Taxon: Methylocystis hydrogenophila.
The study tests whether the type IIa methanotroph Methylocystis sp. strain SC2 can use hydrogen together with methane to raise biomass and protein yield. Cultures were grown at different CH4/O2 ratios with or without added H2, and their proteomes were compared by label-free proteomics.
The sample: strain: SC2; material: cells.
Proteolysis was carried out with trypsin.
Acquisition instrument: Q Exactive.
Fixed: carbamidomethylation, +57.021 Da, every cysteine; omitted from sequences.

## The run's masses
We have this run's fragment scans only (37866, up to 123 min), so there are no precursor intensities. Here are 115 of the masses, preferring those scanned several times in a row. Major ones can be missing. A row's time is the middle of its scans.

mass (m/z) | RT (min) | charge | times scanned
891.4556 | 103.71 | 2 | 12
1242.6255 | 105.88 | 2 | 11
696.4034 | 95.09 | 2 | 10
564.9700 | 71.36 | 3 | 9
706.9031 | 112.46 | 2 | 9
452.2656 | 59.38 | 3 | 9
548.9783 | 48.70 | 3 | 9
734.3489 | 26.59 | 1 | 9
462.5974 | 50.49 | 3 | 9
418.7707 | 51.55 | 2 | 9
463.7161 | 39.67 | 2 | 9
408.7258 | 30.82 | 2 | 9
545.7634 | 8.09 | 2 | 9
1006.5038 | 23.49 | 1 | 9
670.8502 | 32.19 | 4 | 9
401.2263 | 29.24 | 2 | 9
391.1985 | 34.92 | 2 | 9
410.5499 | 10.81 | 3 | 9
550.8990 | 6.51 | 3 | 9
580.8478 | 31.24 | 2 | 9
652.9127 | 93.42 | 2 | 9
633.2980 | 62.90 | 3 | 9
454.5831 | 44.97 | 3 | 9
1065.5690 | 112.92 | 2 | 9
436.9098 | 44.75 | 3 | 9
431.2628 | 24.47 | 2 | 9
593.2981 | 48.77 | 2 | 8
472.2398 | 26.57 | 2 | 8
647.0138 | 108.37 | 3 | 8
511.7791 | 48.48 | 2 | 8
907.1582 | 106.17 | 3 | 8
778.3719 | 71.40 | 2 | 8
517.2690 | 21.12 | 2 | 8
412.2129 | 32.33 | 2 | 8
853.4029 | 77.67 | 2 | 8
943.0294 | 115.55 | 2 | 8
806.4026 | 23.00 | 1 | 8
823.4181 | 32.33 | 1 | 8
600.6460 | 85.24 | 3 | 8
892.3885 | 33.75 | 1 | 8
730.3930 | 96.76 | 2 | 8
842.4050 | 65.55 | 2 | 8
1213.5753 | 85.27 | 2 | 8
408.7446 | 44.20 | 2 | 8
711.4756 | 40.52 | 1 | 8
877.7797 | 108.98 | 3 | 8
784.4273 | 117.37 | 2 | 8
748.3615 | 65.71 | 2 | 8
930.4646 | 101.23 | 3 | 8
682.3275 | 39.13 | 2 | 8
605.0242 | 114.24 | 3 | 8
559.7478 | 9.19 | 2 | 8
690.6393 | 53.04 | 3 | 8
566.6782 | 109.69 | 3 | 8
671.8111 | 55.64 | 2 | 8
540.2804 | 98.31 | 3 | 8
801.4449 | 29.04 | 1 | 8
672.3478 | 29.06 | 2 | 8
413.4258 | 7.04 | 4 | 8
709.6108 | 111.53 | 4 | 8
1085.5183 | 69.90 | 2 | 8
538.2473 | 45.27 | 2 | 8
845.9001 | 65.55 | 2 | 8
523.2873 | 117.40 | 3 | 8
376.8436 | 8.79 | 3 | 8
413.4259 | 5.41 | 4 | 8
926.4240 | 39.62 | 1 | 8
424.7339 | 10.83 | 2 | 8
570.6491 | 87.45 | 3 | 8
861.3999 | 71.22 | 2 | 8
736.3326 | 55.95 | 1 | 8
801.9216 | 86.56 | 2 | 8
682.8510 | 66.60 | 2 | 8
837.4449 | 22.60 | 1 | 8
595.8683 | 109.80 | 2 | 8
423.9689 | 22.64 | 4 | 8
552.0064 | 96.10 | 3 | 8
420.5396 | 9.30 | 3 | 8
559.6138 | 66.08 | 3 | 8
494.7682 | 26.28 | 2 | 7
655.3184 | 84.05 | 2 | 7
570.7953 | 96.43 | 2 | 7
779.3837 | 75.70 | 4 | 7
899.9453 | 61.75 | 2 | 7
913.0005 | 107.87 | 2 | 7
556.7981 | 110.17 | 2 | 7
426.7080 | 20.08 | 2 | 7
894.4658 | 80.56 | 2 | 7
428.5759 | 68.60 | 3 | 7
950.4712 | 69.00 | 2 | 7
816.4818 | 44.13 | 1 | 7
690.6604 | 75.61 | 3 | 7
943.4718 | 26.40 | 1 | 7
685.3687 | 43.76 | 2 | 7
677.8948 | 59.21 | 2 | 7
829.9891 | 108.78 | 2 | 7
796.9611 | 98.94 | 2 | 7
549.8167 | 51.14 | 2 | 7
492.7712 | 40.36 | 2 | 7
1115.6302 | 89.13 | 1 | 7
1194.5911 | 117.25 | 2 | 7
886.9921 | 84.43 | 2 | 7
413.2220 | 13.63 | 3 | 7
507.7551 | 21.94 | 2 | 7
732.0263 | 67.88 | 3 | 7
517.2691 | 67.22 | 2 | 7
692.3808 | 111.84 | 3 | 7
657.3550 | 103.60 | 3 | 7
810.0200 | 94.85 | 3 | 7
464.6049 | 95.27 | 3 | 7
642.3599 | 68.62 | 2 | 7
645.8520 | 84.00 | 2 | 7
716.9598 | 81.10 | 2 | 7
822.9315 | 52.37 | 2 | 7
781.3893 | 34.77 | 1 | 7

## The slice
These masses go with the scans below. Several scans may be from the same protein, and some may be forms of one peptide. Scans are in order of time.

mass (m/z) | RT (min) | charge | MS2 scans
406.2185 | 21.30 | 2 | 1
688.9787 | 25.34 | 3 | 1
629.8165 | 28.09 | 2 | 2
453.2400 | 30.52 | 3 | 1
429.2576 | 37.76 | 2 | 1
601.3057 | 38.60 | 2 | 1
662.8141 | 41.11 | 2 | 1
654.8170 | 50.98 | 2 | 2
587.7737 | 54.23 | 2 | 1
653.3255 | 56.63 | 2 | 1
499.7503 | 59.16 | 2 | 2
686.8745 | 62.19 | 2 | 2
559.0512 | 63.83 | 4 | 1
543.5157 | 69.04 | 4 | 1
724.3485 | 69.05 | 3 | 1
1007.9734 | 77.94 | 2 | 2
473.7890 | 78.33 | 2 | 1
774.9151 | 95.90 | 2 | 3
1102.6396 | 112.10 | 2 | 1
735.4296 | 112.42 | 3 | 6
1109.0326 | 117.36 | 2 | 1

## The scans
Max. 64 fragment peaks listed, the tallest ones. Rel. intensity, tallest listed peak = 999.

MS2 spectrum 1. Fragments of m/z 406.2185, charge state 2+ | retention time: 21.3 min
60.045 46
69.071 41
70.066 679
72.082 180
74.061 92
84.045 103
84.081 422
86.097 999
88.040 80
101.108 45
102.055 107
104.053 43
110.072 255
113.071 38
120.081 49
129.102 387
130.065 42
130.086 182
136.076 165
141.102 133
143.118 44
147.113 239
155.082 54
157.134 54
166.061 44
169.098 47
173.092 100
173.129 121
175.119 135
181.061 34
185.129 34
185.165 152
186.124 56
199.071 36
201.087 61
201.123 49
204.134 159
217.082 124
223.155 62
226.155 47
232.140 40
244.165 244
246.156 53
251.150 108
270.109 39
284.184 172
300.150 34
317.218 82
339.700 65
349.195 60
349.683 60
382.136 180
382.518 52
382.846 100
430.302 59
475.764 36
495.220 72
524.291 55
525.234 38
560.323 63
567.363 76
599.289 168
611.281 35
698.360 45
Suggested sequence: DEHILGK (99%)
From: ADP/GDP-polyphosphate phosphotransferase (ppk2, A0A3G8M4B0, Methylocystis rosea)
Peak identities:
| m/z | ion |
|---|---|
| 84.05 | immonium E-H2O |
| 84.08 | immonium K-NH3 |
| 86.10 | immonium L/I |
| 88.04 | a1 |
| 101.11 | immonium K |
| 102.06 | immonium E |
| 110.07 | immonium H |
| 129.10 | y1-H2O |
| 130.09 | y1-NH3 |
| 147.11 | y1 |
| 186.12 | y2-H2O |
| 204.13 | y2 |
| 217.08 | a2 |
| 284.18 | y5++ |
| 317.22 | y3 |
| 339.70 | y6-H2O++ |
| 382.14 | b3 |
| 430.30 | y4 |
| 495.22 | b4 |
| 567.36 | y5 |

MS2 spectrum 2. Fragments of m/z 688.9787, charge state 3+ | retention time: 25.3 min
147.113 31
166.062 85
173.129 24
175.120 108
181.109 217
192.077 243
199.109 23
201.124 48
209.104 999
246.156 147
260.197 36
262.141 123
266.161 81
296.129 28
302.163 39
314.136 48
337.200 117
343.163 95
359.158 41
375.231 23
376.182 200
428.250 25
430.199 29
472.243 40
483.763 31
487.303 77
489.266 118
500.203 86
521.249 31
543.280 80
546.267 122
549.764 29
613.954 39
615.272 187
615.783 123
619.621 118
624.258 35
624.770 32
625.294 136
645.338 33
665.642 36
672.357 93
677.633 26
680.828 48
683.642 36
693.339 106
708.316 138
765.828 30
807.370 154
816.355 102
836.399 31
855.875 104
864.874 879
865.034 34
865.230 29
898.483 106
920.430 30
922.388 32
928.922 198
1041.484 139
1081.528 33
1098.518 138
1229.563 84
Suggested sequence: AHKPTDADMGPHNFGGGEAR (99%)
From: UvrABC system protein B (uvrB, A0A3G8M4Z2, Methylocystis rosea)
Peak identities:
| m/z | ion |
|---|---|
| 175.12 | y1 |
| 181.11 | a2 |
| 199.11 | internal PT |
| 209.10 | b2 |
| 246.16 | y2 |
| 266.16 | internal HK |
| 314.14 | internal PTD |
| 337.20 | b3 |
| 500.20 | internal PTDAD |
| 521.25 | y10++ |
| 546.27 | y6 |
| 549.76 | y11++ |
| 615.27 | y12++ |
| 619.62 | y18+++ |
| 693.34 | y7 |
| 708.32 | y14++ |
| 765.83 | y15++ |
| 807.37 | y8 |
| 816.36 | y16++ |
| 836.40 | b8 |
| 855.88 | y17-H2O++ |
| 864.87 | y17++ |
| 920.43 | y18-NH3++ |
| 928.92 | y18++ |
| 1041.48 | y10 |
| 1098.52 | y11 |
| 1229.56 | y12 |

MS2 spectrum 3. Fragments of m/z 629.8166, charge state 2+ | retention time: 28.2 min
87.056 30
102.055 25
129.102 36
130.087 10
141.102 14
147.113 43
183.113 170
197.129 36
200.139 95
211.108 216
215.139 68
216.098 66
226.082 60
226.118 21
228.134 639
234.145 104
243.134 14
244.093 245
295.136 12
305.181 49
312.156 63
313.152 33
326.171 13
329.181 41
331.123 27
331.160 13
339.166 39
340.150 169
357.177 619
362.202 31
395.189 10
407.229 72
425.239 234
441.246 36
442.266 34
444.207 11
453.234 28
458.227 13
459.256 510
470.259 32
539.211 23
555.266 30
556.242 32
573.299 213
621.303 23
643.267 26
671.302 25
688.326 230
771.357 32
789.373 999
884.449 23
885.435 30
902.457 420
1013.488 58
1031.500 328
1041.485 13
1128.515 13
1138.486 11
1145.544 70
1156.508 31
Suggested sequence: LNEITDNPGASK (99%)
From: Large ribosomal subunit protein uL15 (rplO, A0A3G8M8G3, Methylocystis rosea)
Peak identities:
| m/z | ion |
|---|---|
| 87.06 | immonium N |
| 102.06 | immonium E |
| 129.10 | y1-H2O |
| 130.09 | y1-NH3 |
| 147.11 | y1 |
| 197.13 | internal IT-H2O |
| 200.14 | a2 |
| 211.11 | b2-NH3 |
| 215.14 | internal IT |
| 216.10 | internal GAS |
| 226.08 | internal NE-H2O |
| 226.12 | internal PGA |
| 228.13 | b2 |
| 234.15 | y2 |
| 243.13 | internal EI |
| 244.09 | internal NE |
| 305.18 | y3 |
| 313.15 | internal PGAS |
| 329.18 | a3 |
| 331.12 | internal TDN |
| 339.17 | b3-H2O |
| 340.15 | b3-NH3 |
| 357.18 | b3 |
| 362.20 | y4 |
| 395.19 | y8++ |
| 441.25 | y5-H2O |
| 442.27 | a4 |
| 444.21 | internal ITDN |
| 453.23 | b4-NH3 |
| 458.23 | internal NEIT |
| 459.26 | y5 |
| 470.26 | b4 |
| 573.30 | y6 |
| 621.30 | precursor-NH3++ |
| 671.30 | y7-NH3 |
| 688.33 | y7 |
| 771.36 | y8-H2O |
| 789.37 | y8 |
| 884.45 | y9-H2O |
| 885.44 | y9-NH3 |
| 902.46 | y9 |
| 1013.49 | y10-H2O |
| 1031.50 | y10 |
| 1128.52 | y11-NH3 |
| 1145.54 | y11 |

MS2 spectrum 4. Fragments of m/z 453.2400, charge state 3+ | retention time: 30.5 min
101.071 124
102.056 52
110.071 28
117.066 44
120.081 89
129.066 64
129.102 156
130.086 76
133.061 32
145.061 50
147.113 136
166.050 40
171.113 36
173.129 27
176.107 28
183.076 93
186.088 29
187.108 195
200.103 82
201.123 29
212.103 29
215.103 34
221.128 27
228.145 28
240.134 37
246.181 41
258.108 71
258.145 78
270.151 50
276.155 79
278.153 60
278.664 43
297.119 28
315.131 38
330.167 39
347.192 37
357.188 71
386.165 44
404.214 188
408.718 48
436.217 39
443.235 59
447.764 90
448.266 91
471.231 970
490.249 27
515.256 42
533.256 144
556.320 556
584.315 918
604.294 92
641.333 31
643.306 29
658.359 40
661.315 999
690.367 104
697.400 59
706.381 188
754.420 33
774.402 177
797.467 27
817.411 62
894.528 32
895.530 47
Suggested sequence: RAENIIGAEGAEK (50%); else RAENILGAEGAEK (50%)
Leucine and isoleucine cannot be told apart here.
From: DUF937 domain-containing protein (F7D13_16280, A0ABX6EKZ6, Methylocystis rosea)
Peak identities under the best match:
| m/z | ion |
|---|---|
| 101.07 | internal GA-CO |
| 102.06 | immonium E |
| 129.07 | internal GA |
| 129.10 | y1-H2O |
| 130.09 | y1-NH3 |
| 147.11 | y1 |
| 171.11 | internal IG |
| 228.15 | b2 |
| 258.11 | internal GAE |
| 258.15 | y2-H2O |
| 276.16 | y2 |
| 297.12 | internal AEN-H2O |
| 315.13 | internal AEN |
| 330.17 | y3-NH3 |
| 347.19 | y3 |
| 357.19 | b3 |
| 404.21 | y4 |
| 443.24 | a4 |
| 471.23 | b4 |
| 533.26 | y5 |
| 556.32 | a5 |
| 584.32 | b5 |
| 604.29 | y6 |
| 643.31 | y7-H2O |
| 661.32 | y7 |
| 697.40 | b6 |
| 754.42 | b7 |
| 774.40 | y8 |

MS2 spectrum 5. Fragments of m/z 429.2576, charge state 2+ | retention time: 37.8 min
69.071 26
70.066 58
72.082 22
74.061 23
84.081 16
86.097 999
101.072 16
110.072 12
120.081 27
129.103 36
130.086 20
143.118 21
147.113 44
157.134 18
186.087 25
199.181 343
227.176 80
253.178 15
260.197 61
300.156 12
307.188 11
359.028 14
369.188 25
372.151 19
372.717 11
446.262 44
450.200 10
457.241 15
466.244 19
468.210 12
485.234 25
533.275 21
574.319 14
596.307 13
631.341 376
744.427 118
Suggested sequence: ILGQGELK (99%)
From: Large ribosomal subunit protein uL15 (rplO, A0A3G8M8G3, Methylocystis rosea)
Peak identities:
| m/z | ion |
|---|---|
| 84.08 | immonium K-NH3 |
| 86.10 | immonium L/I |
| 101.07 | immonium Q |
| 129.10 | y1-H2O |
| 130.09 | y1-NH3 |
| 147.11 | y1 |
| 186.09 | internal GQ |
| 199.18 | a2 |
| 227.18 | b2 |
| 260.20 | y2 |
| 300.16 | internal GEL |
| 372.15 | internal GQGE |
| 372.72 | y7++ |
| 446.26 | y4 |
| 574.32 | y5 |
| 631.34 | y6 |
| 744.43 | y7 |

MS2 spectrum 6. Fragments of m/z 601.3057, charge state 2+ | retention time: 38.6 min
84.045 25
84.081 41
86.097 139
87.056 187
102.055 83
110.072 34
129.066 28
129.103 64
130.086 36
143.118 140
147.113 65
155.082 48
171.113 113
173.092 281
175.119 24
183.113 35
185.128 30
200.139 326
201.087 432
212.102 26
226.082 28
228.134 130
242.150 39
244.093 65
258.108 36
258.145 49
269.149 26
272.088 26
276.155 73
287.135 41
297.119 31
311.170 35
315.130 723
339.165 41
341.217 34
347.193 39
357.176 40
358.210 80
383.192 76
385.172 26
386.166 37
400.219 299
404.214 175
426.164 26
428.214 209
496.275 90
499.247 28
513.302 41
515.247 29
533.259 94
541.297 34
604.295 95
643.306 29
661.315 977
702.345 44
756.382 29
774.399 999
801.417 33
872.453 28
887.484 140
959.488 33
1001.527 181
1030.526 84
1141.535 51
Suggested sequence: AENIIGAEGAEK (50%); else AENILGAEGAEK (50%)
Leucine and isoleucine cannot be told apart here.
From: DUF937 domain-containing protein (F7D13_16280, A0ABX6EKZ6, Methylocystis rosea)
Peak identities under the best match:
| m/z | ion |
|---|---|
| 84.05 | immonium E-H2O |
| 84.08 | immonium K-NH3 |
| 86.10 | immonium L/I |
| 87.06 | immonium N |
| 102.06 | immonium E |
| 129.07 | internal GA |
| 129.10 | y1-H2O |
| 130.09 | y1-NH3 |
| 143.12 | internal IG-CO |
| 147.11 | y1 |
| 171.11 | internal IG |
| 173.09 | a2 |
| 200.14 | internal NI-CO |
| 201.09 | b2 |
| 226.08 | internal EN-H2O |
| 228.13 | internal NI |
| 242.15 | internal IGA |
| 244.09 | internal EN |
| 258.11 | internal GAE |
| 258.15 | y2-H2O |
| 276.16 | y2 |
| 287.14 | a3 |
| 297.12 | b3-H2O |
| 315.13 | b3 |
| 339.17 | internal ENI-H2O |
| 341.22 | internal NII |
| 347.19 | y3 |
| 357.18 | internal ENI |
| 400.22 | a4 |
| 404.21 | y4 |
| 428.21 | b4 |
| 513.30 | a5 |
| 515.25 | y5-H2O |
| 533.26 | y5 |
| 541.30 | b5 |
| 604.30 | y6 |
| 643.31 | y7-H2O |
| 661.32 | y7 |
| 756.38 | y8-H2O |
| 774.40 | y8 |
| 887.48 | y9 |
| 1001.53 | y10 |

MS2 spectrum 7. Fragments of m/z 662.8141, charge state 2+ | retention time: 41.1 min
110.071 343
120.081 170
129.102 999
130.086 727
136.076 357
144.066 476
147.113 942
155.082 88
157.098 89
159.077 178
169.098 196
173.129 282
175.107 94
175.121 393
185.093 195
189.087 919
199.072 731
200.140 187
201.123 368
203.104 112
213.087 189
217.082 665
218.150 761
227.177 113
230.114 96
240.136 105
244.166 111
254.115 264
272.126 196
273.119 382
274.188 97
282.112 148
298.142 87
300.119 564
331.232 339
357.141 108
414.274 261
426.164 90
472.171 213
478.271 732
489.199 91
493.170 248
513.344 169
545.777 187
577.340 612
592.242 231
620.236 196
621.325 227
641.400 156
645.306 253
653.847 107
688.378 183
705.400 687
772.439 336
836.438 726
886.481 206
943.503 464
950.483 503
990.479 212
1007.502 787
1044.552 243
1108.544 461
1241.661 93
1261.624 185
Suggested sequence: DTTGNMQVM[+15.9949]IAK (99%)
From: DUF937 domain-containing protein (F7D13_16280, A0ABX6EKZ6, Methylocystis rosea)
Peak identities:
| m/z | ion |
|---|---|
| 129.10 | y1-H2O |
| 130.09 | y1-NH3 |
| 147.11 | y1 |
| 159.08 | internal TG |
| 175.11 | internal TT-CO |
| 185.09 | internal TT-H2O |
| 189.09 | a2 |
| 199.07 | b2-H2O |
| 200.14 | y2-H2O |
| 201.12 | y2-NH3 |
| 203.10 | internal TT |
| 217.08 | b2 |
| 218.15 | y2 |
| 273.12 | internal TGN |
| 300.12 | b3-H2O |
| 331.23 | y3 |
| 357.14 | b4-H2O |
| 414.27 | y4-CH4SO |
| 472.17 | b5-NH3 |
| 478.27 | y4 |
| 489.20 | b5 |
| 513.34 | y5-CH4SO |
| 545.78 | y10-H2O++ |
| 577.34 | y5 |
| 592.24 | a6 |
| 620.24 | b6 |
| 641.40 | y6-CH4SO |
| 688.38 | y6-NH3 |
| 705.40 | y6 |
| 772.44 | y7-CH4SO |
| 836.44 | y7 |
| 886.48 | y8-CH4SO |
| 943.50 | y9-CH4SO |
| 950.48 | y8 |
| 990.48 | y9-NH3 |
| 1007.50 | y9 |
| 1044.55 | y10-CH4SO |
| 1108.54 | y10 |

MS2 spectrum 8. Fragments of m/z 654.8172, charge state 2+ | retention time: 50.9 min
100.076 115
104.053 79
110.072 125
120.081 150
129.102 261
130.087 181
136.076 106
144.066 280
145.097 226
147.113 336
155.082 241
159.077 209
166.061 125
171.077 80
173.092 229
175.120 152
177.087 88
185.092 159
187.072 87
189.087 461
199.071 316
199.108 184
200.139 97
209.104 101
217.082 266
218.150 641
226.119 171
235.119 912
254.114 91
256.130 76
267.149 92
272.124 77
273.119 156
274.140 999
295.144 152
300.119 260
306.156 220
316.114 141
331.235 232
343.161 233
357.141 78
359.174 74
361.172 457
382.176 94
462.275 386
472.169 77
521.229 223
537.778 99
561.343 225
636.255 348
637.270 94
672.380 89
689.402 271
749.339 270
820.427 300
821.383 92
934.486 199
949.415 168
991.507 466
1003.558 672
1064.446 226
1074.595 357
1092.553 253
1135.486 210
Compared with scan 7, the neutral mass is about 15.99 Da lighter. The peaks in common include that scan's b2, y1, y2 and y3. Shifted by that mass: that scan's y4 to 462.28, y5 to 561.34, y6 to 689.40, y8 to 934.49, y9 to 991.51.
Suggested sequence: DTTGNMQVMIAK (99%)
From: DUF937 domain-containing protein (F7D13_16280, A0ABX6EKZ6, Methylocystis rosea)
Peak identities:
| m/z | ion |
|---|---|
| 104.05 | immonium M |
| 129.10 | y1-H2O |
| 130.09 | y1-NH3 |
| 147.11 | y1 |
| 189.09 | a2 |
| 199.07 | b2-H2O |
| 200.14 | y2-H2O |
| 217.08 | b2 |
| 218.15 | y2 |
| 273.12 | internal TGN |
| 300.12 | b3-H2O |
| 331.24 | y3 |
| 357.14 | b4-H2O |
| 359.17 | internal MQV |
| 462.28 | y4 |
| 472.17 | b5-NH3 |
| 537.78 | y10-H2O++ |
| 561.34 | y5 |
| 672.38 | y6-NH3 |
| 689.40 | y6 |
| 934.49 | y8 |
| 991.51 | y9 |
| 1092.55 | y10 |

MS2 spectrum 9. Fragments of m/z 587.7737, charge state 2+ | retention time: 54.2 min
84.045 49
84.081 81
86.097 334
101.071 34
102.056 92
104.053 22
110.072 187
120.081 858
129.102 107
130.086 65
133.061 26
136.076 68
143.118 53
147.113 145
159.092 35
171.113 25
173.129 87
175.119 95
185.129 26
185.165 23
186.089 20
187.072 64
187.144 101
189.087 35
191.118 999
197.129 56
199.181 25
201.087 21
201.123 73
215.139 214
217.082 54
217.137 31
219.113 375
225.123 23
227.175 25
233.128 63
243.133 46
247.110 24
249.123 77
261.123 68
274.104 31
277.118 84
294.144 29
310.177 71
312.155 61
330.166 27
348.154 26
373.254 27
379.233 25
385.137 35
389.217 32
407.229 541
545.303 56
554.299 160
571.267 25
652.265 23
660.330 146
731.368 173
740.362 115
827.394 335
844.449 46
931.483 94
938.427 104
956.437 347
Suggested sequence: AFESGEFPYK (99%)
From: ADP/GDP-polyphosphate phosphotransferase (ppk2, A0A3G8M4B0, Methylocystis rosea)
Peak identities:
| m/z | ion |
|---|---|
| 84.05 | immonium E-H2O |
| 84.08 | immonium K-NH3 |
| 102.06 | immonium E |
| 120.08 | immonium F |
| 129.10 | y1-H2O |
| 130.09 | y1-NH3 |
| 136.08 | immonium Y |
| 147.11 | y1 |
| 187.07 | internal GE |
| 189.09 | internal ES-CO |
| 191.12 | a2 |
| 217.08 | internal ES |
| 219.11 | b2 |
| 233.13 | internal PY-CO |
| 249.12 | internal FE-CO |
| 261.12 | internal PY |
| 274.10 | internal ESG |
| 277.12 | internal FE |
| 310.18 | y2 |
| 348.15 | b3 |
| 389.22 | y3-H2O |
| 407.23 | y3 |
| 554.30 | y4 |
| 740.36 | y6 |
| 827.39 | y7 |
| 938.43 | y8-H2O |
| 956.44 | y8 |

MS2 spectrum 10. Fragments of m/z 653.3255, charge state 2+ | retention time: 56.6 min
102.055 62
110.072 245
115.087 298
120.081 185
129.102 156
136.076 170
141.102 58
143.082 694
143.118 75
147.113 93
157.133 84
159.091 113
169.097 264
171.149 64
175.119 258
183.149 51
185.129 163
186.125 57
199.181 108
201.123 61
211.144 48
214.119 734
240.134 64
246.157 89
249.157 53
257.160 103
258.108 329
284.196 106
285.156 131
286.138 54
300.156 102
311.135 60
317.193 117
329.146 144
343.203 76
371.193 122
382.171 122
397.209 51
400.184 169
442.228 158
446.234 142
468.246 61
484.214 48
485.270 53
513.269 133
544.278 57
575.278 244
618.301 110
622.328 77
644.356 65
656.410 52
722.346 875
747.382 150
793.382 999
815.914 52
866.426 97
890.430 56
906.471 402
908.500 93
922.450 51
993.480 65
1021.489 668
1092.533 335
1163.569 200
Suggested sequence: AAAADLAFEEAAR (99%)
From: UvrABC system protein B (uvrB, A0A3G8M4Z2, Methylocystis rosea)
Peak identities:
| m/z | ion |
|---|---|
| 102.06 | immonium E |
| 115.09 | a2 |
| 120.08 | immonium F |
| 143.08 | b2 |
| 157.13 | internal LA-CO |
| 175.12 | y1 |
| 185.13 | internal LA |
| 186.13 | a3 |
| 214.12 | b3 |
| 246.16 | y2 |
| 257.16 | a4 |
| 258.11 | internal AAD |
| 285.16 | b4 |
| 300.16 | internal ADL |
| 317.19 | y3 |
| 329.15 | internal AAAD |
| 371.19 | internal AADL |
| 382.17 | b5-H2O |
| 400.18 | b5 |
| 446.23 | y4 |
| 485.27 | a6 |
| 513.27 | b6 |
| 575.28 | y5 |
| 722.35 | y6 |
| 793.38 | y7 |
| 906.47 | y8 |
| 1021.49 | y9 |
| 1092.53 | y10 |
| 1163.57 | y11 |

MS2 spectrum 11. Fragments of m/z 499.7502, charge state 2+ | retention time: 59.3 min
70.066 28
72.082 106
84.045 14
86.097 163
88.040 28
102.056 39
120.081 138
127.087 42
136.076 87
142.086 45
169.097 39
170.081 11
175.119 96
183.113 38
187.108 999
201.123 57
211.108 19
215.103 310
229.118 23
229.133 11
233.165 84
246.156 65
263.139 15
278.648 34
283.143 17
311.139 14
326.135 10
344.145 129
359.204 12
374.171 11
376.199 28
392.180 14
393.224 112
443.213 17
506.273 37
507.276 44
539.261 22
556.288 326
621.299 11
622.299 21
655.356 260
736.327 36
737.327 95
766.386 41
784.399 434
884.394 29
Suggested sequence: no confident match

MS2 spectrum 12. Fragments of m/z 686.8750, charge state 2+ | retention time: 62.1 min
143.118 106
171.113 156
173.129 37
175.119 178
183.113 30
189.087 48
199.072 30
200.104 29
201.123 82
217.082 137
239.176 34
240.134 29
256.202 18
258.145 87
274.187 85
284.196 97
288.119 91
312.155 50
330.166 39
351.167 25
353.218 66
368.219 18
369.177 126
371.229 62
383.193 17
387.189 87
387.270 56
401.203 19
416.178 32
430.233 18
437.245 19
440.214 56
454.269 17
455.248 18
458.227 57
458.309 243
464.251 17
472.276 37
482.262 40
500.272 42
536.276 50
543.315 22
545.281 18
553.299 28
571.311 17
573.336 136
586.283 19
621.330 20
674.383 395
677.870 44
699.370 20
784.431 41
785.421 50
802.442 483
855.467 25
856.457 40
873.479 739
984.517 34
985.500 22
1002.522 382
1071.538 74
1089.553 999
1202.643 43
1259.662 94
Suggested sequence: LGISEAQTDALVR (99%)
From: DUF937 domain-containing protein (F7D13_16280, A0ABX6EKZ6, Methylocystis rosea)
Peak identities:
| m/z | ion |
|---|---|
| 143.12 | a2 |
| 171.11 | b2 |
| 173.13 | internal IS-CO |
| 175.12 | y1 |
| 183.11 | internal IS-H2O |
| 189.09 | internal SE-CO |
| 199.07 | internal SE-H2O |
| 200.10 | internal AQ |
| 201.12 | internal IS |
| 217.08 | internal SE |
| 240.13 | internal GIS-H2O |
| 256.20 | a3 |
| 258.15 | internal GIS |
| 274.19 | y2 |
| 284.20 | b3 |
| 288.12 | internal SEA |
| 312.16 | internal ISE-H2O |
| 330.17 | internal ISE |
| 353.22 | b4-H2O |
| 371.23 | b4 |
| 387.19 | internal GISE |
| 387.27 | y3 |
| 401.20 | internal ISEA |
| 416.18 | internal SEAQ |
| 437.25 | y8++ |
| 458.31 | y4 |
| 472.28 | a5 |
| 482.26 | b5-H2O |
| 500.27 | b5 |
| 536.28 | y10-H2O++ |
| 543.32 | a6 |
| 545.28 | y10++ |
| 553.30 | b6-H2O |
| 571.31 | b6 |
| 573.34 | y5 |
| 621.33 | y12-H2O++ |
| 674.38 | y6 |
| 677.87 | precursor-H2O++ |
| 699.37 | b7 |
| 784.43 | y7-H2O |
| 785.42 | y7-NH3 |
| 802.44 | y7 |
| 855.47 | y8-H2O |
| 856.46 | y8-NH3 |
| 873.48 | y8 |
| 984.52 | y9-H2O |
| 985.50 | y9-NH3 |
| 1002.52 | y9 |
| 1071.54 | y10-H2O |
| 1089.55 | y10 |
| 1202.64 | y11 |
| 1259.66 | y12 |

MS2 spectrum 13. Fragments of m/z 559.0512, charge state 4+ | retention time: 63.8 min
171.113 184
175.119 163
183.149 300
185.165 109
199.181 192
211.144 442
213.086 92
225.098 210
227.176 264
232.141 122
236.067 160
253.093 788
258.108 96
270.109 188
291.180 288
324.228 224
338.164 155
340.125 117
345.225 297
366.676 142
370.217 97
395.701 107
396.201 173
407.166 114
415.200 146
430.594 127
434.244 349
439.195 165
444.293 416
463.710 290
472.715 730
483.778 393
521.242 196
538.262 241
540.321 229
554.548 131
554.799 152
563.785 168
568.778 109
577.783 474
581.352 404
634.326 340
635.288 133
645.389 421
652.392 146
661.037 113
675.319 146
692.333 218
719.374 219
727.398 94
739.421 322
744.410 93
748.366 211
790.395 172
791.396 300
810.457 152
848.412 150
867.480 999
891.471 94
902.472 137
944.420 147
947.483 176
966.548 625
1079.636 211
Suggested sequence: DHSVVHGPDPLIVGASAHVIGR (99%)
From: ADP/GDP-polyphosphate phosphotransferase (ppk2, A0A3G8M4B0, Methylocystis rosea)
Peak identities:
| m/z | ion |
|---|---|
| 171.11 | internal IG |
| 175.12 | y1 |
| 183.15 | internal PL-CO |
| 199.18 | internal LI-CO |
| 211.14 | internal PL |
| 213.09 | internal PD |
| 225.10 | a2 |
| 227.18 | internal LI |
| 232.14 | y2 |
| 253.09 | b2 |
| 270.11 | internal GPD |
| 291.18 | y5++ |
| 324.23 | internal PLI |
| 338.16 | b6++ |
| 340.13 | b3 |
| 345.23 | y3 |
| 366.68 | b7++ |
| 370.22 | y7++ |
| 407.17 | internal HGPD |
| 415.20 | b8++ |
| 430.59 | y13+++ |
| 434.24 | y9++ |
| 439.20 | b4 |
| 444.29 | y4 |
| 463.71 | b9-H2O++ |
| 472.72 | b9++ |
| 483.78 | y10++ |
| 521.24 | b10++ |
| 538.26 | b5 |
| 540.32 | y11++ |
| 554.55 | precursor-H2O++++ |
| 554.80 | precursor-NH3++++ |
| 568.78 | b11-H2O++ |
| 577.78 | b11++ |
| 581.35 | y5 |
| 634.33 | b12++ |
| 645.39 | y13++ |
| 652.39 | y6 |
| 661.04 | y20+++ |
| 675.32 | b6 |
| 739.42 | y7 |
| 810.46 | y8 |
| 867.48 | y9 |
| 944.42 | b9 |
| 966.55 | y10 |
| 1079.64 | y11 |

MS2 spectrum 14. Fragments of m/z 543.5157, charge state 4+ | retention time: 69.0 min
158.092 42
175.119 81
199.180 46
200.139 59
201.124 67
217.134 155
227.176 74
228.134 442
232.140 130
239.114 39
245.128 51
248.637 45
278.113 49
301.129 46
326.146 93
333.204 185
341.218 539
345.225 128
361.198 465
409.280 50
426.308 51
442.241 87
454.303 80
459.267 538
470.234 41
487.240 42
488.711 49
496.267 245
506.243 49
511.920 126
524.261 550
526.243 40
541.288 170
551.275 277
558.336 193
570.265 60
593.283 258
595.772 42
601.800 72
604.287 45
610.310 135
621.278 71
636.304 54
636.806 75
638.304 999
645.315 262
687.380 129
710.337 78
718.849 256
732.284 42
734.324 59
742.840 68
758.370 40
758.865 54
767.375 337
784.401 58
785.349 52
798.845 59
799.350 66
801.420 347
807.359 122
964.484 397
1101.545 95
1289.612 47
Suggested sequence: RGFYNPFSTHYNEVNLGR (99%)
From: Large ribosomal subunit protein uL15 (rplO, A0A3G8M8G3, Methylocystis rosea)
Peak identities:
| m/z | ion |
|---|---|
| 158.09 | y1-NH3 |
| 175.12 | y1 |
| 200.14 | internal NL-CO |
| 217.13 | internal PF-CO |
| 228.13 | internal NL |
| 232.14 | y2 |
| 239.11 | internal TH |
| 245.13 | internal PF |
| 278.11 | internal YN |
| 301.13 | internal HY |
| 326.15 | internal STH |
| 333.20 | a3 |
| 345.23 | y3 |
| 361.20 | b3 |
| 442.24 | y4-NH3 |
| 459.27 | y4 |
| 496.27 | a4 |
| 511.92 | y13+++ |
| 524.26 | b4 |
| 551.28 | y9++ |
| 558.34 | y5 |
| 570.27 | internal PFSTH |
| 593.28 | y10-NH3++ |
| 595.77 | b10-NH3++ |
| 601.80 | y10++ |
| 604.29 | b10++ |
| 610.31 | a5 |
| 621.28 | b5-NH3 |
| 636.30 | y11-H2O++ |
| 636.81 | y11-NH3++ |
| 638.30 | b5 |
| 645.32 | y11++ |
| 687.38 | y6 |
| 710.34 | y12-NH3++ |
| 718.85 | y12++ |
| 734.32 | b12-NH3++ |
| 742.84 | b12++ |
| 758.37 | y13-H2O++ |
| 758.87 | y13-NH3++ |
| 767.38 | y13++ |
| 784.40 | y7-NH3 |
| 798.85 | b13-NH3++ |
| 799.35 | b13-NH3++ isotope |
| 801.42 | y7 |
| 807.36 | b13++ |
| 964.48 | y8 |
| 1101.55 | y9 |
| 1289.61 | y11 |

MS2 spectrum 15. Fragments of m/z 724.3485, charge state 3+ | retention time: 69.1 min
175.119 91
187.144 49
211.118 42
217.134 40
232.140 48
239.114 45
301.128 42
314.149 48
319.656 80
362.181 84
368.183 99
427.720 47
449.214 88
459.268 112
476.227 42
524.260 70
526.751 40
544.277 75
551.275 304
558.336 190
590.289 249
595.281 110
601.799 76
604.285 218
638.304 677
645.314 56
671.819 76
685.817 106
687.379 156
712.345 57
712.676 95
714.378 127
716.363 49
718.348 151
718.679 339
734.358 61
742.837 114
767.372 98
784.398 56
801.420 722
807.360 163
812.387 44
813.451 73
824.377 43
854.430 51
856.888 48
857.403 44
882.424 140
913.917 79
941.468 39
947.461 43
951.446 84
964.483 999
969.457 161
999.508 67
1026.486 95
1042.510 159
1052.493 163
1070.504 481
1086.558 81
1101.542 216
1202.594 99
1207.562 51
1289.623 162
The same neutral mass as scan 14, in a different charge state and at about the same time. The peaks in common include scan 14's y7, y8, y9, y9++, y10++, y11, y11++ and y13++.
Suggested sequence: RGFYNPFSTHYNEVNLGR (99%)
From: Large ribosomal subunit protein uL15 (rplO, A0A3G8M8G3, Methylocystis rosea)
Peak identities:
| m/z | ion |
|---|---|
| 175.12 | y1 |
| 211.12 | internal TH-CO |
| 232.14 | y2 |
| 239.11 | internal TH |
| 301.13 | internal HY |
| 319.66 | b5++ |
| 368.18 | b6++ |
| 459.27 | y4 |
| 476.23 | b8-H2O++ |
| 524.26 | b4 |
| 526.75 | b9-H2O++ |
| 551.28 | y9++ |
| 558.34 | y5 |
| 595.28 | b10-H2O++ |
| 601.80 | y10++ |
| 604.29 | b10++ |
| 638.30 | b5 |
| 645.31 | y11++ |
| 685.82 | b11++ |
| 687.38 | y6 |
| 718.35 | precursor-H2O+++ |
| 718.68 | precursor-NH3+++ |
| 742.84 | b12++ |
| 767.37 | y13++ |
| 784.40 | y7-NH3 |
| 801.42 | y7 |
| 807.36 | b13++ |
| 854.43 | a7 |
| 856.89 | b14++ |
| 882.42 | b7 |
| 913.92 | b15++ |
| 941.47 | a8 |
| 947.46 | y8-NH3 |
| 951.45 | b8-H2O |
| 964.48 | y8 |
| 969.46 | b8 |
| 1042.51 | a9 |
| 1052.49 | b9-H2O |
| 1070.50 | b9 |
| 1101.54 | y9 |
| 1202.59 | y10 |
| 1207.56 | b10 |
| 1289.62 | y11 |

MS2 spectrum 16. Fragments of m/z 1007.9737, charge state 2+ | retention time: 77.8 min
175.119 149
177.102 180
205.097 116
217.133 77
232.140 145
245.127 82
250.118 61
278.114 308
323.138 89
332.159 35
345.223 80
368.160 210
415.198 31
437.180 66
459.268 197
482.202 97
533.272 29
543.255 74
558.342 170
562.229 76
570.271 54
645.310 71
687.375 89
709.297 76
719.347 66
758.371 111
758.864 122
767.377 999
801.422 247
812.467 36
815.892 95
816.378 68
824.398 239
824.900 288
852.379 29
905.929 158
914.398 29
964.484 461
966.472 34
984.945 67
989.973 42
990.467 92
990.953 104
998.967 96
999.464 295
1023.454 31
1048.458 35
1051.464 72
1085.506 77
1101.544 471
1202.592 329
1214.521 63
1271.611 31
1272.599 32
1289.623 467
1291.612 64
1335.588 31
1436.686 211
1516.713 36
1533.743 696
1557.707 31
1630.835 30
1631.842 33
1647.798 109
Against scan 15, the neutral mass is about 156.09 Da lighter. The peaks in common include that scan's y6, y7, y8, y9, y10, y11, y11++ and y13++. Shifted by that mass: that scan's b4 to 368.16 (b3 here), b5 to 482.20 (b4 here), b9 to 914.40 (b8 here), b10 to 1051.46 (b9 here).
Suggested sequence: GFYNPFSTHYNEVNLGR (99%)
From: Large ribosomal subunit protein uL15 (rplO, A0A3G8M8G3, Methylocystis rosea)
Peak identities:
| m/z | ion |
|---|---|
| 175.12 | y1 |
| 177.10 | a2 |
| 205.10 | b2 |
| 217.13 | internal PF-CO |
| 232.14 | y2 |
| 245.13 | internal PF |
| 250.12 | internal YN-CO |
| 278.11 | internal YN |
| 332.16 | internal PFS |
| 345.22 | y3 |
| 368.16 | b3 |
| 459.27 | y4 |
| 482.20 | b4 |
| 562.23 | b5-NH3 |
| 645.31 | y11++ |
| 687.38 | y6 |
| 709.30 | b6-NH3 |
| 758.37 | y13-H2O++ |
| 758.86 | y13-NH3++ |
| 767.38 | y13++ |
| 801.42 | y7 |
| 824.40 | y14++ |
| 824.90 | y14++ isotope |
| 905.93 | y15++ |
| 914.40 | b8 |
| 964.48 | y8 |
| 998.97 | precursor-H2O++ |
| 999.46 | precursor-NH3++ |
| 1051.46 | b9 |
| 1101.54 | y9 |
| 1202.59 | y10 |
| 1214.52 | b10 |
| 1271.61 | y11-H2O |
| 1272.60 | y11-NH3 |
| 1289.62 | y11 |
| 1436.69 | y12 |
| 1516.71 | y13-NH3 |
| 1533.74 | y13 |
| 1647.80 | y14 |

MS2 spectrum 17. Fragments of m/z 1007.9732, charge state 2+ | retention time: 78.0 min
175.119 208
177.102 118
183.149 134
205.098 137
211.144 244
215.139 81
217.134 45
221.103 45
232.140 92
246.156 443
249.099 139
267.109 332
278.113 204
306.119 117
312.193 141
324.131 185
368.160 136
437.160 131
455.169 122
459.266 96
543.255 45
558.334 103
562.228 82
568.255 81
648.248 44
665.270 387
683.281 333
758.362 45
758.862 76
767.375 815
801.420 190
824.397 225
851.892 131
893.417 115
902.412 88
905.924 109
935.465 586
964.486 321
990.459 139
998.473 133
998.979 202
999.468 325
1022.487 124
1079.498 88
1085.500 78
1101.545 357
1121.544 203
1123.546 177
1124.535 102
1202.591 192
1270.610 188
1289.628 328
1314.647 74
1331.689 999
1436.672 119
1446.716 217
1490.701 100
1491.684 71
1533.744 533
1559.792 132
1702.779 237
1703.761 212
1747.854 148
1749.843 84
The same precursor as scan 16 and at about the same time. Recurring here: scan 16's y8, y9, y10, y11, y13, y13++, y14++ and y15++.
Suggested sequence: GFYNPFSTHYNEVNLGR (99%)
From: Large ribosomal subunit protein uL15 (rplO, A0A3G8M8G3, Methylocystis rosea)
Peak identities:
| m/z | ion |
|---|---|
| 175.12 | y1 |
| 177.10 | a2 |
| 205.10 | b2 |
| 232.14 | y2 |
| 368.16 | b3 |
| 459.27 | y4 |
| 558.33 | y5 |
| 562.23 | b5-NH3 |
| 758.36 | y13-H2O++ |
| 758.86 | y13-NH3++ |
| 767.38 | y13++ |
| 801.42 | y7 |
| 824.40 | y14++ |
| 905.92 | y15++ |
| 964.49 | y8 |
| 998.98 | precursor-H2O++ |
| 999.47 | precursor-NH3++ |
| 1101.55 | y9 |
| 1202.59 | y10 |
| 1289.63 | y11 |
| 1533.74 | y13 |
Probable second peptide in the scan: EHGMLDPLWGQGNQIYR/2 at m/z 1007.48, with b2 267.11, b3 324.13, b4 455.17, b5 568.26, b6 683.28, b8 893.42, y8 935.47, b9 1079.50, y9 1121.54, y11 1331.69, y12 1446.72, y13 1559.79, y15 1747.85

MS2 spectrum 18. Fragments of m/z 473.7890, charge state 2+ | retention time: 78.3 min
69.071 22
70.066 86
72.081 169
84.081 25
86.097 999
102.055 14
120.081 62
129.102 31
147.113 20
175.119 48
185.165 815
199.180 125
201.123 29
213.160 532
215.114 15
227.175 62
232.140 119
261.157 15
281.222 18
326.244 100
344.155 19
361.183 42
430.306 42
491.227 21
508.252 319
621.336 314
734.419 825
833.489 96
Suggested sequence: IVLLFEGR (99%)
From: ADP/GDP-polyphosphate phosphotransferase (ppk2, A0A3G8M4B0, Methylocystis rosea)
Peak identities:
| m/z | ion |
|---|---|
| 72.08 | immonium V |
| 86.10 | immonium L/I |
| 102.06 | immonium E |
| 120.08 | immonium F |
| 175.12 | y1 |
| 185.17 | a2 |
| 199.18 | internal LL-CO |
| 213.16 | b2 |
| 215.11 | y2-NH3 |
| 227.18 | internal LL |
| 232.14 | y2 |
| 261.16 | internal LF |
| 326.24 | b3 |
| 344.16 | y3-NH3 |
| 361.18 | y3 |
| 491.23 | y4-NH3 |
| 508.25 | y4 |
| 621.34 | y5 |
| 734.42 | y6 |
| 833.49 | y7 |

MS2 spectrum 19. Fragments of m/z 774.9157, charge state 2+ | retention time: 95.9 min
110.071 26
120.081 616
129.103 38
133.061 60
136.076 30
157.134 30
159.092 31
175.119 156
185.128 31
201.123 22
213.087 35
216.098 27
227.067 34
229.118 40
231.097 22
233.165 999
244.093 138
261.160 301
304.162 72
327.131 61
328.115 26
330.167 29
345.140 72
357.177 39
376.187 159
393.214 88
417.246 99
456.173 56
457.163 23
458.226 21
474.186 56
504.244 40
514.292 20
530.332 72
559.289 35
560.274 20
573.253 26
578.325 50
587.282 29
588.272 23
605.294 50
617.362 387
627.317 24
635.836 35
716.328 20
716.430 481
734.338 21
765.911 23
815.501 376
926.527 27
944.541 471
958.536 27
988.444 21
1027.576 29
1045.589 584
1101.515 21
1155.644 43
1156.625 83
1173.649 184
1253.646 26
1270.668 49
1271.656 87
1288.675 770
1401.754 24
Suggested sequence: unidentified

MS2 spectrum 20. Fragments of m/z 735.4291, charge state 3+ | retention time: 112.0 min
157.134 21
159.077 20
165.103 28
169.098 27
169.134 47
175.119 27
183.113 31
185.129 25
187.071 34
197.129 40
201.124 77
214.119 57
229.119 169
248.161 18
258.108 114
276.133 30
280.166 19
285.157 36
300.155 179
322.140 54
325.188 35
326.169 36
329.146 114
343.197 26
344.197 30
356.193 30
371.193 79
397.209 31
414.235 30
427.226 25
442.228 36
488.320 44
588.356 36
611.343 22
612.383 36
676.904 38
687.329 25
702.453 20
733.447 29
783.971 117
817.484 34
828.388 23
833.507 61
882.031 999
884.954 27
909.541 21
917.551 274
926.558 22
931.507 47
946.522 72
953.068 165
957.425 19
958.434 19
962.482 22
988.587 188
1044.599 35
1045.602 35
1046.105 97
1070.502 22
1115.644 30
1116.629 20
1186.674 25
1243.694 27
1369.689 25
Suggested sequence: LDAAAPVTIEALLAAGVVTRPR (99%)
From: Large ribosomal subunit protein uL15 (rplO, A0A3G8M8G3, Methylocystis rosea)
Peak identities:
| m/z | ion |
|---|---|
| 157.13 | internal AL-CO |
| 159.08 | internal DA-CO |
| 169.10 | internal AP |
| 169.13 | internal PV-CO |
| 175.12 | y1 |
| 185.13 | internal AL |
| 187.07 | internal DA |
| 197.13 | internal PV |
| 201.12 | a2 |
| 214.12 | internal AAA |
| 229.12 | b2 |
| 258.11 | internal DAA |
| 300.16 | b3 |
| 329.15 | internal DAAA |
| 343.20 | a4 |
| 371.19 | b4 |
| 414.24 | a5 |
| 442.23 | b5 |
| 611.34 | internal PVTIEA |
| 612.38 | y12++ |
| 676.90 | y13++ |
| 733.45 | y14++ |
| 783.97 | y15++ |
| 833.51 | y16++ |
| 882.03 | y17++ |
| 917.55 | y18++ |
| 926.56 | y9 |
| 953.07 | y19++ |
| 988.59 | y20++ |
| 1046.11 | y21++ |
Probable second peptide in the scan: FQPVFVDEPTVEDTISILR/3 at m/z 735.72, with b2 276.13, y4 488.32, y6 702.45, y7 817.48, y8 946.52, y11 1243.69

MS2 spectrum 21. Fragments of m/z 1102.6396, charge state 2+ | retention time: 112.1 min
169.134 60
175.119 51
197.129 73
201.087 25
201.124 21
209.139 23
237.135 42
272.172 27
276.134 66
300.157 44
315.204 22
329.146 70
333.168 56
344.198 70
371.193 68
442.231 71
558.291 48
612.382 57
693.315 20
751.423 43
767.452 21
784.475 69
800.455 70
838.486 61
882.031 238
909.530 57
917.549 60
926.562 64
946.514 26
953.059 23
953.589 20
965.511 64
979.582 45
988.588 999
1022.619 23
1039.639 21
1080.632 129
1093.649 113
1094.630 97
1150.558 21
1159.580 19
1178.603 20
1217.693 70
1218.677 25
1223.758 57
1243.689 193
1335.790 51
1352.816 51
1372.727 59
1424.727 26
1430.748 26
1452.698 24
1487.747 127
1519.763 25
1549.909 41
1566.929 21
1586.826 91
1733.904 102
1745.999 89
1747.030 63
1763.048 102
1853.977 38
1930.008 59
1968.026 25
The same neutral mass as scan 20, in a different charge state and at about the same time. Recurring here: scan 20's b5, y1, y9, y12++, y17++, y18++, y19++ and y20++.
Suggested sequence: LDAAAPVTIEALLAAGVVTRPR (98%)
From: Large ribosomal subunit protein uL15 (rplO, A0A3G8M8G3, Methylocystis rosea)
Peak identities:
| m/z | ion |
|---|---|
| 169.13 | internal PV-CO |
| 175.12 | y1 |
| 197.13 | internal PV |
| 201.09 | internal EA |
| 201.12 | a2 |
| 272.17 | y2 |
| 300.16 | b3 |
| 329.15 | internal DAAA |
| 371.19 | b4 |
| 442.23 | b5 |
| 612.38 | y12++ |
| 767.45 | y7-NH3 |
| 784.48 | y7 |
| 838.49 | y8-NH3 |
| 882.03 | y17++ |
| 909.53 | y9-NH3 |
| 917.55 | y18++ |
| 926.56 | y9 |
| 953.06 | y19++ |
| 979.58 | y20-H2O++ |
| 988.59 | y20++ |
| 1022.62 | y10-NH3 |
| 1039.64 | y10 |
| 1223.76 | y12 |
| 1352.82 | y13 |
| 1549.91 | y15-NH3 |
| 1566.93 | y15 |
| 1763.05 | y17 |
Probable second peptide in the scan: FQPVFVDEPTVEDTISILR/2 at m/z 1103.07, with b2 276.13, y11 1243.69, y12 1372.73, y14 1586.83, y15 1733.90, y17 1930.01

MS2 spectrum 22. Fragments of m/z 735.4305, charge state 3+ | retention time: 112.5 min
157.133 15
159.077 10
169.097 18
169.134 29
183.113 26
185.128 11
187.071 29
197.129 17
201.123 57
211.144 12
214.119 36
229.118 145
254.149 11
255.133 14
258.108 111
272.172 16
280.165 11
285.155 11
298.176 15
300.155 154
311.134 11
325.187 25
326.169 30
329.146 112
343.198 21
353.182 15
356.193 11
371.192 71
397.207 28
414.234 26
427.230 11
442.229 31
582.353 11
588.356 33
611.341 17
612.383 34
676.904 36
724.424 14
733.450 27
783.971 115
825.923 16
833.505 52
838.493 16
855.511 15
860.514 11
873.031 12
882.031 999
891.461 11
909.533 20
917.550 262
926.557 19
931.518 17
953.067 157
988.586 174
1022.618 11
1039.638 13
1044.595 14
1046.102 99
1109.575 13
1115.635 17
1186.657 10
Same precursor as scan 20. Shared peaks include scan 20's y14++, y15++, y16++, y17++, y18++, y19++, y20++ and y21++.
Suggested sequence: LDAAAPVTIEALLAAGVVTRPR (99%)
From: Large ribosomal subunit protein uL15 (rplO, A0A3G8M8G3, Methylocystis rosea)
Peak identities:
| m/z | ion |
|---|---|
| 157.13 | internal AL-CO |
| 159.08 | internal DA-CO |
| 169.10 | internal AP |
| 169.13 | internal PV-CO |
| 185.13 | internal AL |
| 187.07 | internal DA |
| 197.13 | internal PV |
| 201.12 | a2 |
| 214.12 | internal AAA |
| 229.12 | b2 |
| 258.11 | internal DAA |
| 272.17 | y2 |
| 280.17 | internal PVT-H2O |
| 298.18 | internal PVT |
| 300.16 | b3 |
| 329.15 | internal DAAA |
| 343.20 | a4 |
| 353.18 | b4-H2O |
| 371.19 | b4 |
| 414.23 | a5 |
| 442.23 | b5 |
| 611.34 | internal PVTIEA |
| 612.38 | y12++ |
| 676.90 | y13++ |
| 733.45 | y14++ |
| 783.97 | y15++ |
| 833.51 | y16++ |
| 838.49 | y8-NH3 |
| 855.51 | y8 |
| 873.03 | y17-H2O++ |
| 882.03 | y17++ |
| 909.53 | y9-NH3 |
| 917.55 | y18++ |
| 926.56 | y9 |
| 953.07 | y19++ |
| 988.59 | y20++ |
| 1022.62 | y10-NH3 |
| 1039.64 | y10 |
| 1046.10 | y21++ |

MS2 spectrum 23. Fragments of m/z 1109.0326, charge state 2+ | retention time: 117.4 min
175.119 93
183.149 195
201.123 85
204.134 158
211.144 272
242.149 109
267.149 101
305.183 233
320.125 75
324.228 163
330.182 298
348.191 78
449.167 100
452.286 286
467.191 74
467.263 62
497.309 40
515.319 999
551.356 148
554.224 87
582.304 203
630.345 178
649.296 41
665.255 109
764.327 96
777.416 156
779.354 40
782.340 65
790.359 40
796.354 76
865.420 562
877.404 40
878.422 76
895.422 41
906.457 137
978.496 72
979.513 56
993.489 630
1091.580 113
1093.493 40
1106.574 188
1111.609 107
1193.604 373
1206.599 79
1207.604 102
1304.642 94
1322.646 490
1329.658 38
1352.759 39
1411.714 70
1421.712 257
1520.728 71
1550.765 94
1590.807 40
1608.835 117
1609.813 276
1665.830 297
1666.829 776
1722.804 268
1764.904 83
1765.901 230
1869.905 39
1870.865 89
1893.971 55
Suggested sequence: ISFFGDEVESISEFDPLTGK (99%)
From: UvrABC system protein B (uvrB, A0A3G8M4Z2, Methylocystis rosea)
Peak identities:
| m/z | ion |
|---|---|
| 183.15 | internal PL-CO |
| 201.12 | b2 |
| 204.13 | y2 |
| 211.14 | internal PL |
| 305.18 | y3 |
| 320.13 | internal FGD |
| 330.18 | b3-H2O |
| 348.19 | b3 |
| 449.17 | internal FGDE |
| 467.19 | internal FFGD |
| 497.31 | y5-H2O |
| 515.32 | y5 |
| 630.35 | y6 |
| 649.30 | b6-H2O |
| 777.42 | y7 |
| 796.35 | b7 |
| 877.40 | b8-H2O |
| 895.42 | b8 |
| 906.46 | y8 |
| 993.49 | y9 |
| 1093.49 | b10-H2O |
| 1106.57 | y10 |
| 1193.60 | y11 |
| 1304.64 | y12-H2O |
| 1322.65 | y12 |
| 1421.71 | y13 |
| 1550.77 | y14 |
| 1722.80 | y16 |

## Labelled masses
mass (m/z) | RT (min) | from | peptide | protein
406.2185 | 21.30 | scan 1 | DEHILGK | ppk2
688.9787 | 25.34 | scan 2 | AHKPTDADMGPHNFGGGEAR | uvrB
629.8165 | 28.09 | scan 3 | LNEITDNPGASK | rplO
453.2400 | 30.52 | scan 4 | RAENIIGAEGAEK (I or L uncertain) | DUF937 domain-containing protein (A0ABX6EKZ6)
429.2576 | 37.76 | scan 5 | ILGQGELK | rplO
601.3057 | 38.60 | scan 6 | AENIIGAEGAEK (I or L uncertain) | DUF937 domain-containing protein (A0ABX6EKZ6)
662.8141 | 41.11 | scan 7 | DTTGNMQVM[+15.9949]IAK | DUF937 domain-containing protein (A0ABX6EKZ6)
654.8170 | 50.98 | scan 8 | DTTGNMQVMIAK | DUF937 domain-containing protein (A0ABX6EKZ6)
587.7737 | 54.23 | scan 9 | AFESGEFPYK | ppk2
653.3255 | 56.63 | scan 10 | AAAADLAFEEAAR | uvrB
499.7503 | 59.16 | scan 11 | unassigned | -
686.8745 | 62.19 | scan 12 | LGISEAQTDALVR | DUF937 domain-containing protein (A0ABX6EKZ6)
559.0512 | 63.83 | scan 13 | DHSVVHGPDPLIVGASAHVIGR | ppk2
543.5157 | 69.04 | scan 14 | RGFYNPFSTHYNEVNLGR | rplO
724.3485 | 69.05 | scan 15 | RGFYNPFSTHYNEVNLGR | rplO
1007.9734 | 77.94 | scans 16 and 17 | GFYNPFSTHYNEVNLGR | rplO
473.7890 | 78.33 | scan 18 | IVLLFEGR | ppk2
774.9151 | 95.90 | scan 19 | unassigned | -
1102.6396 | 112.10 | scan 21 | LDAAAPVTIEALLAAGVVTRPR | rplO
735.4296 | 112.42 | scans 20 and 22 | LDAAAPVTIEALLAAGVVTRPR | rplO
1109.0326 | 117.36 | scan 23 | ISFFGDEVESISEFDPLTGK | uvrB

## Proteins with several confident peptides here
- Scans 1, 9, 13 and 18: 4 peptides of ADP/GDP-polyphosphate phosphotransferase (ppk2, A0A3G8M4B0, Methylocystis rosea). These scans cover residues 56-65, 98-105 and 293-321 of its 335 residues.
- Scans 2, 10 and 23: 3 peptides of UvrABC system protein B (uvrB, A0A3G8M4Z2, Methylocystis rosea). These scans cover residues 365-384, 784-796 and 841-860 of its 890 residues.
- Scans 3, 5, 14, 15, 16, 17, 20, 21 and 22: 5 peptides of Large ribosomal subunit protein uL15 (rplO, A0A3G8M8G3, Methylocystis rosea). These scans cover residues 3-14, 63-80, 90-111 and 116-123 of its 158 residues.
- Scans 4, 6, 7, 8 and 12: 4 peptides of DUF937 domain-containing protein (F7D13_16280, A0ABX6EKZ6, Methylocystis rosea). These scans cover residues 34-45, 92-104 and 109-121 of its 143 residues.